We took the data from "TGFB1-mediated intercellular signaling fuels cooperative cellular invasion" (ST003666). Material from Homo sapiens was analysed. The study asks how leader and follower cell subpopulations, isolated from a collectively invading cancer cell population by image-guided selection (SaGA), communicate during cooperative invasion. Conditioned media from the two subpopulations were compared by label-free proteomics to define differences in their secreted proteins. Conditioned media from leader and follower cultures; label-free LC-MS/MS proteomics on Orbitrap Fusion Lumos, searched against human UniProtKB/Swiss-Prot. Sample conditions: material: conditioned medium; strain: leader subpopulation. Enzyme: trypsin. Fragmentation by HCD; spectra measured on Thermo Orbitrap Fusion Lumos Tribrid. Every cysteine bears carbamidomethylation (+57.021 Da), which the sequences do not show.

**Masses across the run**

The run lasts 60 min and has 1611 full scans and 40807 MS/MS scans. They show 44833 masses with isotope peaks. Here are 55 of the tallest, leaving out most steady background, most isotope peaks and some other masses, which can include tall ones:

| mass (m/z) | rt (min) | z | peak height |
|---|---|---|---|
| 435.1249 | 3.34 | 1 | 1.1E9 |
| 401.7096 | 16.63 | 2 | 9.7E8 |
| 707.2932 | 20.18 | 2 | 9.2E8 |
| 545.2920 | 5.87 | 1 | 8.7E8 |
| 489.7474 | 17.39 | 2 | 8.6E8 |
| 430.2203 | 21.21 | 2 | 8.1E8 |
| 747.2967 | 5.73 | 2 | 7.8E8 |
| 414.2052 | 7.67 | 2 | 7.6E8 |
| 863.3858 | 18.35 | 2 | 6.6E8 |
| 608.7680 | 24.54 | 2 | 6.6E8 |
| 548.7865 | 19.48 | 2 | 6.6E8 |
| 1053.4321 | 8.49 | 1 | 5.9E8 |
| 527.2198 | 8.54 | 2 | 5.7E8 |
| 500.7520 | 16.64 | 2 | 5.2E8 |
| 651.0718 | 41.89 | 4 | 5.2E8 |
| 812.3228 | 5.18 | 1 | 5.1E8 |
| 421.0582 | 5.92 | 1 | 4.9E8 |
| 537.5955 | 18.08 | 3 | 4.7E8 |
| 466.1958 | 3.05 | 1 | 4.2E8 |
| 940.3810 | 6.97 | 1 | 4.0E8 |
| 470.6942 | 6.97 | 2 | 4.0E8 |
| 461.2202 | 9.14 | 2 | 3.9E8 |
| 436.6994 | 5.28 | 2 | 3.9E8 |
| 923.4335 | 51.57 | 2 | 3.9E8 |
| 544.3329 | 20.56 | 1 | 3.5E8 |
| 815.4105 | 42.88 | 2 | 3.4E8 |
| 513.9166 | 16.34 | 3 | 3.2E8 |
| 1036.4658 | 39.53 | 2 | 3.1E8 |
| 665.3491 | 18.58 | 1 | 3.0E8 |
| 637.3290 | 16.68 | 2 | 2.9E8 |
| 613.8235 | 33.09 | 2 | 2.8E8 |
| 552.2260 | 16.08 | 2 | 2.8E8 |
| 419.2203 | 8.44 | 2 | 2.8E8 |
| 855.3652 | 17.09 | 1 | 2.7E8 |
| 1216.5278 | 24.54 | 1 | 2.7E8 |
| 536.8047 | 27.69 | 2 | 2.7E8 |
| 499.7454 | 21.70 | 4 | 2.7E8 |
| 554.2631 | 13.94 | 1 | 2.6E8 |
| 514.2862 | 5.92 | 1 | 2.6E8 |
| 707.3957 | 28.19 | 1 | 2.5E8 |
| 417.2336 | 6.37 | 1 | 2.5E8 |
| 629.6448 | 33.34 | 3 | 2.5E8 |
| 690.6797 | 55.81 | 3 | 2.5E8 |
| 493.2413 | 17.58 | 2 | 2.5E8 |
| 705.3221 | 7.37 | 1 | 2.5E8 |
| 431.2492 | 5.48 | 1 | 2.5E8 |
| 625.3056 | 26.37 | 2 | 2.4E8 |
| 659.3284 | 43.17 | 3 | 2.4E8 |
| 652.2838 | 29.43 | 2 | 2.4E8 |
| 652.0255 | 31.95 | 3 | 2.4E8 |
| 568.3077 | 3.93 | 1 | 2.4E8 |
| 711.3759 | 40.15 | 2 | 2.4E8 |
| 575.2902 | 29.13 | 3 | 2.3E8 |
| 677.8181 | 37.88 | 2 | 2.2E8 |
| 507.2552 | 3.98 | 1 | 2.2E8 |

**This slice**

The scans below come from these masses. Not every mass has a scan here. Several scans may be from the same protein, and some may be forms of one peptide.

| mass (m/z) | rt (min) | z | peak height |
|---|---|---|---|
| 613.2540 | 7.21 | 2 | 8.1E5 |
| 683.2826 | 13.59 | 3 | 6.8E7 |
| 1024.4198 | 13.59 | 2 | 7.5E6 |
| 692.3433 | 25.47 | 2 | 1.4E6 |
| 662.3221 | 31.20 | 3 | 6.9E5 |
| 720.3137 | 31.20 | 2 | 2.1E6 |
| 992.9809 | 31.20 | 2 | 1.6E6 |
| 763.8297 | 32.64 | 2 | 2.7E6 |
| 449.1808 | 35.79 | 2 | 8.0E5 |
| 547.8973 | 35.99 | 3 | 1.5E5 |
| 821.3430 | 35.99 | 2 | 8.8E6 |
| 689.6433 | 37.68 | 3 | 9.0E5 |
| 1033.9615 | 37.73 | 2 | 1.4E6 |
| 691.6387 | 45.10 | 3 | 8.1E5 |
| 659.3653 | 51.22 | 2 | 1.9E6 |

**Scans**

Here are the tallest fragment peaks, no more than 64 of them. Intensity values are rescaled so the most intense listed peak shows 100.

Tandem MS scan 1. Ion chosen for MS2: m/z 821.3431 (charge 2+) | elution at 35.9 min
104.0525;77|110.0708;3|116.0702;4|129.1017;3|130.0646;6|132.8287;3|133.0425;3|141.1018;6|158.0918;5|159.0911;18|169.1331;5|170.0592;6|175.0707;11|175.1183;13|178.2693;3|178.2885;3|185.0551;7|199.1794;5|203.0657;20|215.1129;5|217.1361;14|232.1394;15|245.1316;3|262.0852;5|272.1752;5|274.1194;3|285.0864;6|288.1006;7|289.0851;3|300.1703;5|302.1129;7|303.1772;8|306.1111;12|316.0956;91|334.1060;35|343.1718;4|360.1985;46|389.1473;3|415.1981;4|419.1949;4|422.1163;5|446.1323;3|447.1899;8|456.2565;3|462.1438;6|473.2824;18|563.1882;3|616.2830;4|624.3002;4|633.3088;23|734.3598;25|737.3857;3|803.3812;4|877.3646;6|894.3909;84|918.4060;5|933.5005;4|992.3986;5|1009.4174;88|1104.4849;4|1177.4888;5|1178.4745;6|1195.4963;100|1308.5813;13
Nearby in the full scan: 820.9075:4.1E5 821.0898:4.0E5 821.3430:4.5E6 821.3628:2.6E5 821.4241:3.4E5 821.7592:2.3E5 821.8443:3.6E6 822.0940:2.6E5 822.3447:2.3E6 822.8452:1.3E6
Peptide call: DSMIWDCTCIGAGR (99%)
Identified fragments: 104.05 is imm(M); 133.04 is imm(C(cam)); 158.09 is y1-NH3; 159.09 is imm(W); 175.07 is a2; 175.12 is y1; 185.06 is b2-H2O; 203.07 is b2; 215.11 is y2-NH3; 217.14 is int MI-CO; 232.14 is y2; 245.13 is int MI; 262.09 is int CT; 272.18 is int IW-CO; 274.12 is int CI; 300.17 is int IW; 302.11 is int WD; 303.18 is y3; 306.11 is a3; 316.10 is b3-H2O; 334.11 is b3; 343.17 is y4-NH3; 360.20 is y4; 415.20 is int IWD; 419.19 is a4; 422.12 is int CTC; 447.19 is b4; 456.26 is y5-NH3; 462.14 is int WDC; 473.28 is y5; 563.19 is int WDCT; 616.28 is y6-NH3; 633.31 is y6; 734.36 is y7; 877.36 is y8-NH3; 894.39 is y8; 992.40 is y9-NH3; 1009.42 is y9; 1177.49 is y10-H2O; 1178.47 is y10-NH3; 1195.50 is y10; 1308.58 is y11

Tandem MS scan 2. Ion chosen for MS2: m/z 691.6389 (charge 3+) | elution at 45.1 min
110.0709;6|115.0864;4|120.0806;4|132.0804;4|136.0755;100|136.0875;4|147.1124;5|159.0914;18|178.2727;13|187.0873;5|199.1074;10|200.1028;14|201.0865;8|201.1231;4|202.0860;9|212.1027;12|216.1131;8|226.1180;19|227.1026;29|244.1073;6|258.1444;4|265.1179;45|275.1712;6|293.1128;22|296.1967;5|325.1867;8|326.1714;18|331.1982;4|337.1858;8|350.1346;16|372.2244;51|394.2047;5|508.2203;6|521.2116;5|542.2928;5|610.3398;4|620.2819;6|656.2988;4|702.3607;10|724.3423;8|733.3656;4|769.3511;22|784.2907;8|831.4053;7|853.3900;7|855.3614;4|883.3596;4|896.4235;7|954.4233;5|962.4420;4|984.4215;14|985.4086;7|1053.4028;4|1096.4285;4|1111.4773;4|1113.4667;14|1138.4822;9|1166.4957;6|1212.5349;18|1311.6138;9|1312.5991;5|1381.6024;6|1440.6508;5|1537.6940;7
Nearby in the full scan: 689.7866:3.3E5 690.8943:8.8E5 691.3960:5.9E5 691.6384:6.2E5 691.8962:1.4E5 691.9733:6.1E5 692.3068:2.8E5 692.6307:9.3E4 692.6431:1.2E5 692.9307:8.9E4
Peptide call: YEGWPEVVEMEGCIPQK plus a sodium ion in place of a proton (+21.982 Da), site not determined (90%)
Identified fragments: 136.08 is imm(Y); 147.11 is y1; 159.09 is imm(W); 199.11 is int PE-CO; 216.11 is int GW-CO; 226.12 is int PQ; 227.10 is int PE; 244.11 is int GW; 258.14 is y2-NH3; 265.12 is a2; 275.17 is y2; 293.11 is b2; 326.17 is int PEV; 350.13 is b3; 372.22 is y3; 656.30 is y11++; 702.36 is y6; 769.35 is y13++; 831.41 is y7; 853.39 is y14-H2O++; 962.44 is y8; 1096.43 is y9-NH3; 1111.48 is b9; 1113.47 is y9; 1212.53 is y10; 1311.61 is y11; 1440.65 is y12; 1537.69 is y13

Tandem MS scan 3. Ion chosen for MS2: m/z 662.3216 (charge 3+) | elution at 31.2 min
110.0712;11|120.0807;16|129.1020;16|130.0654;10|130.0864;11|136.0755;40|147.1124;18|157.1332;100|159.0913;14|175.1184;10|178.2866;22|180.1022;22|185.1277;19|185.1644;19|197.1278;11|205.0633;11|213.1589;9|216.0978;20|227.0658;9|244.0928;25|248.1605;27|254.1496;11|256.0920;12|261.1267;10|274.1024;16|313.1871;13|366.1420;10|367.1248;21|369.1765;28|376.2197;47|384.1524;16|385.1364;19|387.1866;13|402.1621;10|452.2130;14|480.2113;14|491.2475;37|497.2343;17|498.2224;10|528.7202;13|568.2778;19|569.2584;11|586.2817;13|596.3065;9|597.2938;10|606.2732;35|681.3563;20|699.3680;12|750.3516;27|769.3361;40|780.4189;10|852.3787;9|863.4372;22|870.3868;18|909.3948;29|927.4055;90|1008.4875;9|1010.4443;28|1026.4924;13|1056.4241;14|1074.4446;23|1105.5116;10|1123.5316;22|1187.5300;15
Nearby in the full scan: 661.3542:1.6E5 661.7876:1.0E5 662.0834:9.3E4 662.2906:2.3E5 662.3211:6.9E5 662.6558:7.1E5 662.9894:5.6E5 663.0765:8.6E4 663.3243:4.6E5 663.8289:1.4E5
Peptide call: AIQDGTIVLM[+15.9949]GTYDDGATK (99%)
Identified fragments: 129.10 is y1-H2O; 130.09 is y1-NH3; 136.08 is imm(Y); 147.11 is y1; 157.13 is a2; 180.10 is y4-NH3++; 185.13 is b2; 185.16 is int IV-CO; 205.06 is int M[+15.9949]G; 213.16 is int IV; 216.10 is int QD-CO; 244.09 is int QD; 248.16 is y2; 256.09 is int DGT-H2O; 261.13 is int LM[+15.9949]; 274.10 is int DGT; 313.19 is b3; 376.22 is y4; 387.19 is int DGTI; 402.16 is int QDGT; 491.25 is y5; 528.72 is y10-H2O++; 568.28 is b6-H2O; 569.26 is b6-NH3; 586.28 is b6; 606.27 is y6; 681.36 is b7-H2O; 699.37 is b7; 769.34 is y7; 780.42 is b8-H2O; 852.38 is y8-H2O; 870.39 is y8; 909.39 is y9-H2O; 927.41 is y9; 1010.44 is y10-CH4SO; 1056.42 is y10-H2O; 1074.44 is y10; 1123.53 is y11-CH4SO; 1187.53 is y11

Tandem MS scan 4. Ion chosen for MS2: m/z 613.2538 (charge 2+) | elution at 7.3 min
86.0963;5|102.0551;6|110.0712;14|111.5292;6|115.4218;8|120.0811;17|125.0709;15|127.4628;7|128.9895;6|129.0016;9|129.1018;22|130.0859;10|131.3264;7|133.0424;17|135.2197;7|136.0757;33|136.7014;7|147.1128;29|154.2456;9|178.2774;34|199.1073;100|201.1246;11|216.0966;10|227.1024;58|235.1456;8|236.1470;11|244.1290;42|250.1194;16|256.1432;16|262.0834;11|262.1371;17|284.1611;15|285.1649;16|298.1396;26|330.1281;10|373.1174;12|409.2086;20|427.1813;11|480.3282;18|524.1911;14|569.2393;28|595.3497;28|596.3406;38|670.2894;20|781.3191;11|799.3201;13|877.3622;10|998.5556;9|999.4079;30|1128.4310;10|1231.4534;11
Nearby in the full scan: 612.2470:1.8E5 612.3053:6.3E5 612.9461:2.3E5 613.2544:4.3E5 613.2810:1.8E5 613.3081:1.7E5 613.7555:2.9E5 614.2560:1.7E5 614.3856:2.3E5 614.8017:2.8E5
Peptide call: PEAEETCFDK (99%)
Identified fragments: 102.06 is imm(E); 120.08 is imm(F); 129.10 is y1-H2O; 130.09 is y1-NH3; 133.04 is imm(C(cam)); 147.11 is y1; 199.11 is a2; 227.10 is b2; 244.13 is y2-H2O; 262.08 is int TC; 262.14 is y2; 298.14 is b3; 330.13 is int EAE; 409.21 is y3; 427.18 is b4; 569.24 is y4; 670.29 is y5; 781.32 is y6-H2O; 799.32 is y6; 999.41 is y8

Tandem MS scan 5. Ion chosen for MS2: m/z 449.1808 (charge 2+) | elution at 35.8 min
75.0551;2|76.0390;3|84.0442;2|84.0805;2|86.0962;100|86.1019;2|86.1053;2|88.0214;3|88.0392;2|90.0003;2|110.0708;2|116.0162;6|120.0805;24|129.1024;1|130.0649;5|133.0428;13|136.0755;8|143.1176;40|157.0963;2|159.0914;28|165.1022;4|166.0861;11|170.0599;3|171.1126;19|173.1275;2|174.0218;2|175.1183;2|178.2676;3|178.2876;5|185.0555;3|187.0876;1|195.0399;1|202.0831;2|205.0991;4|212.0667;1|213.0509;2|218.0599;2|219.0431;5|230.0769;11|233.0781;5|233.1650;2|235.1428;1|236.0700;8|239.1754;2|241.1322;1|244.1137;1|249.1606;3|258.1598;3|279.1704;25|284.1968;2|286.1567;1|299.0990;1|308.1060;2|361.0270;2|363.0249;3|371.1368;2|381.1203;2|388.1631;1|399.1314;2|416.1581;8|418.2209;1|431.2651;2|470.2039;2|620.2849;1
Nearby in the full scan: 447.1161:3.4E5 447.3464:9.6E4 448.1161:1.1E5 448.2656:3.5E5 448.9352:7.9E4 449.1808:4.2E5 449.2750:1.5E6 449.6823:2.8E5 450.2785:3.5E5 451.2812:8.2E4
Peptide call: unknown

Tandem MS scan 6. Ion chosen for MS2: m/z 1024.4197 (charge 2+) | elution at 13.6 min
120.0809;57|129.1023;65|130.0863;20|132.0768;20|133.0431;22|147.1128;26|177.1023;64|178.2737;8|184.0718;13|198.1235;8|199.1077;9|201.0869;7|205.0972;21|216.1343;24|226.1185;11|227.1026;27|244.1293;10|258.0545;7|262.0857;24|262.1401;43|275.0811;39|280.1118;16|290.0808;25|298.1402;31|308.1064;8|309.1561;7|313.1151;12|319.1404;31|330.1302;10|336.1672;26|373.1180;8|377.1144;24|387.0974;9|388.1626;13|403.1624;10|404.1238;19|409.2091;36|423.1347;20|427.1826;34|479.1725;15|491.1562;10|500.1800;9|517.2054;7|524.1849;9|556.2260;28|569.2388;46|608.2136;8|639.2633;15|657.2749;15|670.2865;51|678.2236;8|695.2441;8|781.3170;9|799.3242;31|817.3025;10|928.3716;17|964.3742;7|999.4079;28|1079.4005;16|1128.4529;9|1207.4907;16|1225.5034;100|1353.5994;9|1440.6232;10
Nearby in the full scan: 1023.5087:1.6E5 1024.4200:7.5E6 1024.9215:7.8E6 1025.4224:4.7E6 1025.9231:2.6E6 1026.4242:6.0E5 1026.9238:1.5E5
Against scan 4, the neutral mass is about 822.33 Da heavier. Shared peaks include scan 4's y1, y2, y3, y4, y5, y6 and y8.
Peptide call: GFNCESKPEAEETCFDK (99%)
Identified fragments: 120.08 is imm(F); 129.10 is y1-H2O; 130.09 is y1-NH3; 133.04 is imm(C(cam)); 147.11 is y1; 177.10 is a2; 198.12 is int SK-H2O; 199.11 is int PE-CO; 201.09 is int EA; 205.10 is b2; 216.13 is int SK; 227.10 is int PE; 244.13 is y2-H2O; 262.09 is int TC; 262.14 is y2; 275.08 is int NC; 280.11 is int CF-CO; 290.08 is int CE; 298.14 is int PEA; 308.11 is int CF; 319.14 is b3; 330.13 is int EAE; 377.11 is int CES; 404.12 is int NCE; 409.21 is y3; 423.13 is int CFD; 427.18 is int PEAE; 479.17 is b4; 491.16 is int NCES; 524.18 is int TCFD; 556.23 is int PEAEE; 569.24 is y4; 608.21 is b5; 657.27 is int PEAEET; 670.29 is y5; 678.22 is b6-NH3; 695.24 is b6; 781.32 is y6-H2O; 799.32 is y6; 928.37 is y7; 999.41 is y8; 1128.45 is y9; 1207.49 is y10-H2O; 1225.50 is y10; 1353.60 is y11; 1440.62 is y12

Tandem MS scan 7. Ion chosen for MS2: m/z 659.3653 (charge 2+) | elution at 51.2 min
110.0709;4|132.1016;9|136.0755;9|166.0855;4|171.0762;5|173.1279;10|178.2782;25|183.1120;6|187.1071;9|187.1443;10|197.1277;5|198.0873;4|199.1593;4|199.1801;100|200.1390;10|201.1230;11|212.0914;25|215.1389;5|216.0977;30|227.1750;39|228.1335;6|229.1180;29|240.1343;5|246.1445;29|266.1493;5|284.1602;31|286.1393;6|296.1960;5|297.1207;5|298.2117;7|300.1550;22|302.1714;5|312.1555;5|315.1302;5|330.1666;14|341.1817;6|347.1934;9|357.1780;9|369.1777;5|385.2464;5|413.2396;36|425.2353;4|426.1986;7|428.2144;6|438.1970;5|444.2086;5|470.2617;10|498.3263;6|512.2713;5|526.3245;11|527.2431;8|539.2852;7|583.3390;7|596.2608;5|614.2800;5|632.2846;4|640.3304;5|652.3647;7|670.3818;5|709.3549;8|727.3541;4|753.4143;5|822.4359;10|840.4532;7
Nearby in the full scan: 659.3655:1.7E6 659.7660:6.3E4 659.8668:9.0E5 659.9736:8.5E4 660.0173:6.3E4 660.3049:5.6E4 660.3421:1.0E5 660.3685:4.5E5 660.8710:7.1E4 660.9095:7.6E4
Peptide call: LIADLGSTSITNL (99%)
Identified fragments: 132.10 is y1; 173.13 is int SI-CO; 183.11 is int SI-H2O; 187.14 is int IT-CO; 197.13 is int IT-H2O; 198.09 is int TN-H2O; 199.18 is a2; 201.12 is int SI; 215.14 is int IT; 216.10 is int TN; 227.18 is b2; 228.13 is y2-H2O; 229.12 is y2-NH3; 246.14 is y2; 284.16 is int TSI-H2O; 286.14 is int DLG; 298.21 is b3; 300.16 is int IAD; 302.17 is int TSI; 330.17 is y3-NH3; 347.19 is y3; 357.18 is int ADLG; 385.25 is a4; 413.24 is b4; 498.33 is a5; 526.32 is b5; 583.34 is b6; 652.36 is b7-H2O; 670.38 is b7; 753.41 is b8-H2O; 840.45 is b9-H2O

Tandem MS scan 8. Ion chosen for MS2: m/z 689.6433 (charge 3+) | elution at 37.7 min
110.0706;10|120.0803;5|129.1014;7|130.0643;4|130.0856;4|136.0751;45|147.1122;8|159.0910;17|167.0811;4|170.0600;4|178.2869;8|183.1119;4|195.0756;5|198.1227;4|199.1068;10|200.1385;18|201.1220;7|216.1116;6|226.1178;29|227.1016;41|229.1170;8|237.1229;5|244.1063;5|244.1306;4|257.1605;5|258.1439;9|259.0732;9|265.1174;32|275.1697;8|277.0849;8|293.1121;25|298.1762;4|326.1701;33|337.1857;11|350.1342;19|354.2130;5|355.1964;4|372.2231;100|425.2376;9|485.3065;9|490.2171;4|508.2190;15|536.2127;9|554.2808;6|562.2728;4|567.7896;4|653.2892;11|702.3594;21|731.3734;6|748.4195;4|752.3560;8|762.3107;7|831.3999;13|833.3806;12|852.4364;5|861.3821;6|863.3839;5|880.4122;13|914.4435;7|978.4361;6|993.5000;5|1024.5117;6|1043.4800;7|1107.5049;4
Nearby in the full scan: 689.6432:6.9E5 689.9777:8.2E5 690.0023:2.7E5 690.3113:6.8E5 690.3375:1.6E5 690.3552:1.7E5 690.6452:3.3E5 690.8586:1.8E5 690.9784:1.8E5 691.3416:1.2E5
Relative to scan 2, this peptide measures about 5.99 Da lighter. Shared peaks include scan 2's b2, b3, y1, y2, y3, y6 and y7.
Peptide call: YEGWPEVVEM[+15.9949]EGCIPQK (99%)
Identified fragments: 129.10 is y1-H2O; 130.09 is y1-NH3; 136.08 is imm(Y); 147.11 is y1; 159.09 is imm(W); 198.12 is int PQ-CO; 199.11 is int PE-CO; 201.12 is int EV-CO; 216.11 is int GW-CO; 226.12 is int PQ; 227.10 is int PE; 229.12 is int EV; 244.11 is int GW; 257.16 is y2-H2O; 258.14 is y2-NH3; 259.07 is int EM[+15.9949]-H2O; 265.12 is a2; 275.17 is y2; 277.08 is int EM[+15.9949]; 293.11 is b2; 326.17 is int PEV; 350.13 is b3; 354.21 is y3-H2O; 355.20 is y3-NH3; 372.22 is y3; 425.24 is int PEVV; 485.31 is y4; 508.22 is a4; 536.21 is b4; 554.28 is int PEVVE; 702.36 is y6; 762.31 is b6; 831.40 is y7; 833.38 is a7; 861.38 is b7; 914.44 is y8-CH4SO; 978.44 is y8; 1043.48 is y9-CH4SO

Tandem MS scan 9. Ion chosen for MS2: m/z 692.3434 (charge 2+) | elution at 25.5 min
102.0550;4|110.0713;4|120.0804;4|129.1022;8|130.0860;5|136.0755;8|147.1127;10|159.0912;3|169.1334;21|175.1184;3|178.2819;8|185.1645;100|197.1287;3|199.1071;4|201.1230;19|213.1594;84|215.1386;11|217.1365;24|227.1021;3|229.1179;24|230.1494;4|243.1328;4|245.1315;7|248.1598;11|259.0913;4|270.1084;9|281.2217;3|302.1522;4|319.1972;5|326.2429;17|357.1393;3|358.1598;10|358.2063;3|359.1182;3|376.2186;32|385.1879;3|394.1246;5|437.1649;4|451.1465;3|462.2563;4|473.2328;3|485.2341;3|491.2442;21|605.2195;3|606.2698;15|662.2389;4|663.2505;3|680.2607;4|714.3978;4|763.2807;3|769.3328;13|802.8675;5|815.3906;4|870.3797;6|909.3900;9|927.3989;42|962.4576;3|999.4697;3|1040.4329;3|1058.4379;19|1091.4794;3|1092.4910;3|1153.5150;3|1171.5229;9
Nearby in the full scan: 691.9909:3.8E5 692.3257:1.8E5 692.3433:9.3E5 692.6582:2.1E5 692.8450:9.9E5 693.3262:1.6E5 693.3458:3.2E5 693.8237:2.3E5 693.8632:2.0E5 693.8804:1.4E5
Relative to scan 3, this peptide measures about 601.27 Da lighter. The peaks in common include that scan's y1, y2, y4, y5, y6, y7, y8 and y9.
Peptide call: IVLMGTYDDGATK (99%)
Identified fragments: 129.10 is y1-H2O; 130.09 is y1-NH3; 136.08 is imm(Y); 147.11 is y1; 185.16 is a2; 213.16 is b2; 217.14 is int LM-CO; 230.15 is y2-H2O; 245.13 is int LM; 248.16 is y2; 302.15 is int LMG; 319.20 is y3; 326.24 is b3; 358.21 is y4-H2O; 359.12 is int DDGA; 376.22 is y4; 394.12 is int YDD; 437.16 is int GTYD; 451.15 is int YDDG; 473.23 is y5-H2O; 491.24 is y5; 606.27 is y6; 769.33 is y7; 870.38 is y8; 909.39 is y9-H2O; 927.40 is y9; 1040.43 is y10-H2O; 1058.44 is y10; 1153.52 is y11-H2O; 1171.52 is y11

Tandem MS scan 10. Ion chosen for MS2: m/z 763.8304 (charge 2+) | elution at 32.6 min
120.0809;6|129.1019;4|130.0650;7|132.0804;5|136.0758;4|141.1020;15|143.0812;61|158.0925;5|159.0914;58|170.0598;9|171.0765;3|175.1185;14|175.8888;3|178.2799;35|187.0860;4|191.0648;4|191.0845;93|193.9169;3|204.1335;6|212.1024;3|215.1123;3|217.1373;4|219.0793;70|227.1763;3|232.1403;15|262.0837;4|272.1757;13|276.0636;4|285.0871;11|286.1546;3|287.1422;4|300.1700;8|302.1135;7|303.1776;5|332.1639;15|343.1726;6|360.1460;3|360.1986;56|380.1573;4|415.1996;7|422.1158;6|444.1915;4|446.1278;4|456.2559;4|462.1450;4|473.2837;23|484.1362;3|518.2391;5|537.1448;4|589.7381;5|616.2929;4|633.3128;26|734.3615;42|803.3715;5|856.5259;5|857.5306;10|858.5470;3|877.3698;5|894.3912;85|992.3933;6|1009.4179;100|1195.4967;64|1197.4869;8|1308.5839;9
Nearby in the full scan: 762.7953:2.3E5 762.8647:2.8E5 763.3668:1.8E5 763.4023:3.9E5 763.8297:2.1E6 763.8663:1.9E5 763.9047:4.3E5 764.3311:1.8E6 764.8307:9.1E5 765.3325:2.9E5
Relative to scan 1, this peptide measures about 115.03 Da lighter. Shared peaks include scan 1's y4, y5, y6, y7, y8, y9, y10 and y11. Shifted by that mass: that scan's b3 to 219.08 (b2 here), b4 to 332.16 (b3 here).
Peptide call: SMIWDCTCIGAGR (99%)
Identified fragments: 158.09 is y1-NH3; 159.09 is imm(W); 175.12 is y1; 191.08 is a2; 215.11 is y2-NH3; 219.08 is b2; 232.14 is y2; 262.08 is int CT; 272.18 is int IW-CO; 276.06 is int DC; 300.17 is int IW; 302.11 is int WD; 303.18 is y3; 332.16 is b3; 343.17 is y4-NH3; 360.20 is y4; 415.20 is int IWD; 422.12 is int CTC; 456.26 is y5-NH3; 462.15 is int WDC; 473.28 is y5; 518.24 is b4; 537.14 is int DCTC; 589.74 is y10-NH3++; 616.29 is y6-NH3; 633.31 is y6; 734.36 is y7; 877.37 is y8-NH3; 894.39 is y8; 992.39 is y9-NH3; 1009.42 is y9; 1195.50 is y10; 1308.58 is y11

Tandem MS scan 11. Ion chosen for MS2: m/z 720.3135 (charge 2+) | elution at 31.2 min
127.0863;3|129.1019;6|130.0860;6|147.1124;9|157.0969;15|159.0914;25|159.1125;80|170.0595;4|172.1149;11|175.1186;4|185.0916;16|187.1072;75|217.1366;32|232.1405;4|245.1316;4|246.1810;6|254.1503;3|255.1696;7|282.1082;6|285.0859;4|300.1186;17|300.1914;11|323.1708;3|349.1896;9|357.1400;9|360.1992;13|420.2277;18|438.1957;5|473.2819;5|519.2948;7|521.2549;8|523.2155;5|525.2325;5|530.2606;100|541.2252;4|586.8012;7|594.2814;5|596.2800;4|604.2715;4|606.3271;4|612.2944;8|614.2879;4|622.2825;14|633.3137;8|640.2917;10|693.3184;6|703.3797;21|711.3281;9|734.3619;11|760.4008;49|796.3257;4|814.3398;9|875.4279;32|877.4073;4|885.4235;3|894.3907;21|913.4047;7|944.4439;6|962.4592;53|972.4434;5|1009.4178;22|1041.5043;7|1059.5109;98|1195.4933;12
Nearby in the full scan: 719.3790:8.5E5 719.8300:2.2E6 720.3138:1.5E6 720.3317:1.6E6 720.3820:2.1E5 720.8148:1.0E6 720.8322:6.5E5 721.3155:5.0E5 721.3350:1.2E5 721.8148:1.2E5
Against scan 10, the neutral mass is about 87.03 Da lighter. The peaks in common include scan 10's y2, y4, y5, y6, y7, y8, y9 and y10. Shifted by that mass: scan 10's b3 to 245.13 (b2 here).
Peptide call: MIWDCTCIGAGR (99%)
Identified fragments: 159.09 is imm(W); 175.12 is y1; 217.14 is a2; 232.14 is y2; 245.13 is b2; 360.20 is y4; 473.28 is y5; 633.31 is y6; 734.36 is y7; 894.39 is y8; 1009.42 is y9; 1195.49 is y10

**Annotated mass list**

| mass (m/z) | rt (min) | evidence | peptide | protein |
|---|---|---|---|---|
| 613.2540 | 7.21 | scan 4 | PEAEETCFDK | FN1 |
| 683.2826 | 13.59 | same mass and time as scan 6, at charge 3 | GFNCESKPEAEETCFDK | FN1 |
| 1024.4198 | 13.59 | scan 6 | GFNCESKPEAEETCFDK | FN1 |
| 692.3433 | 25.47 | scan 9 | IVLMGTYDDGATK | FAM3C |
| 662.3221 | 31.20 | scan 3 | AIQDGTIVLM[+15.9949]GTYDDGATK | FAM3C |
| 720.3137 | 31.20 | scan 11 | MIWDCTCIGAGR | FN1 |
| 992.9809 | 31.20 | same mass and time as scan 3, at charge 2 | AIQDGTIVLM[+15.9949]GTYDDGATK | FAM3C |
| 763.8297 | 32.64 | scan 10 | SMIWDCTCIGAGR | FN1 |
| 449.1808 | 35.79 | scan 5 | unassigned | - |
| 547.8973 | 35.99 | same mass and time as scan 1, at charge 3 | DSMIWDCTCIGAGR | FN1 |
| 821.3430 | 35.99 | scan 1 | DSMIWDCTCIGAGR | FN1 |
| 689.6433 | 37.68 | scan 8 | YEGWPEVVEM[+15.9949]EGCIPQK | FAM3C |
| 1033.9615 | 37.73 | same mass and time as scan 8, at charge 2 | YEGWPEVVEM[+15.9949]EGCIPQK | FAM3C |
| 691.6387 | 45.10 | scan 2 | YEGWPEVVEMEGCIPQK with a sodium ion in place of a proton (+21.982 Da) (unlocalised) | FAM3C |
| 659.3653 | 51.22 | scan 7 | LIADLGSTSITNL | FAM3C |

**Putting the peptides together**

- Scans 1, 4, 6, 10 and 11: 5 peptides of Fibronectin (FN1, P02751). These scans cover residues 84-100 and 117-130 of its 2477 residues.
- Scans 2, 3, 7, 8 and 9: 4 peptides of Protein FAM3C (FAM3C, Q92520). These scans cover residues 138-156, 164-176 and 209-225 of its 227 residues.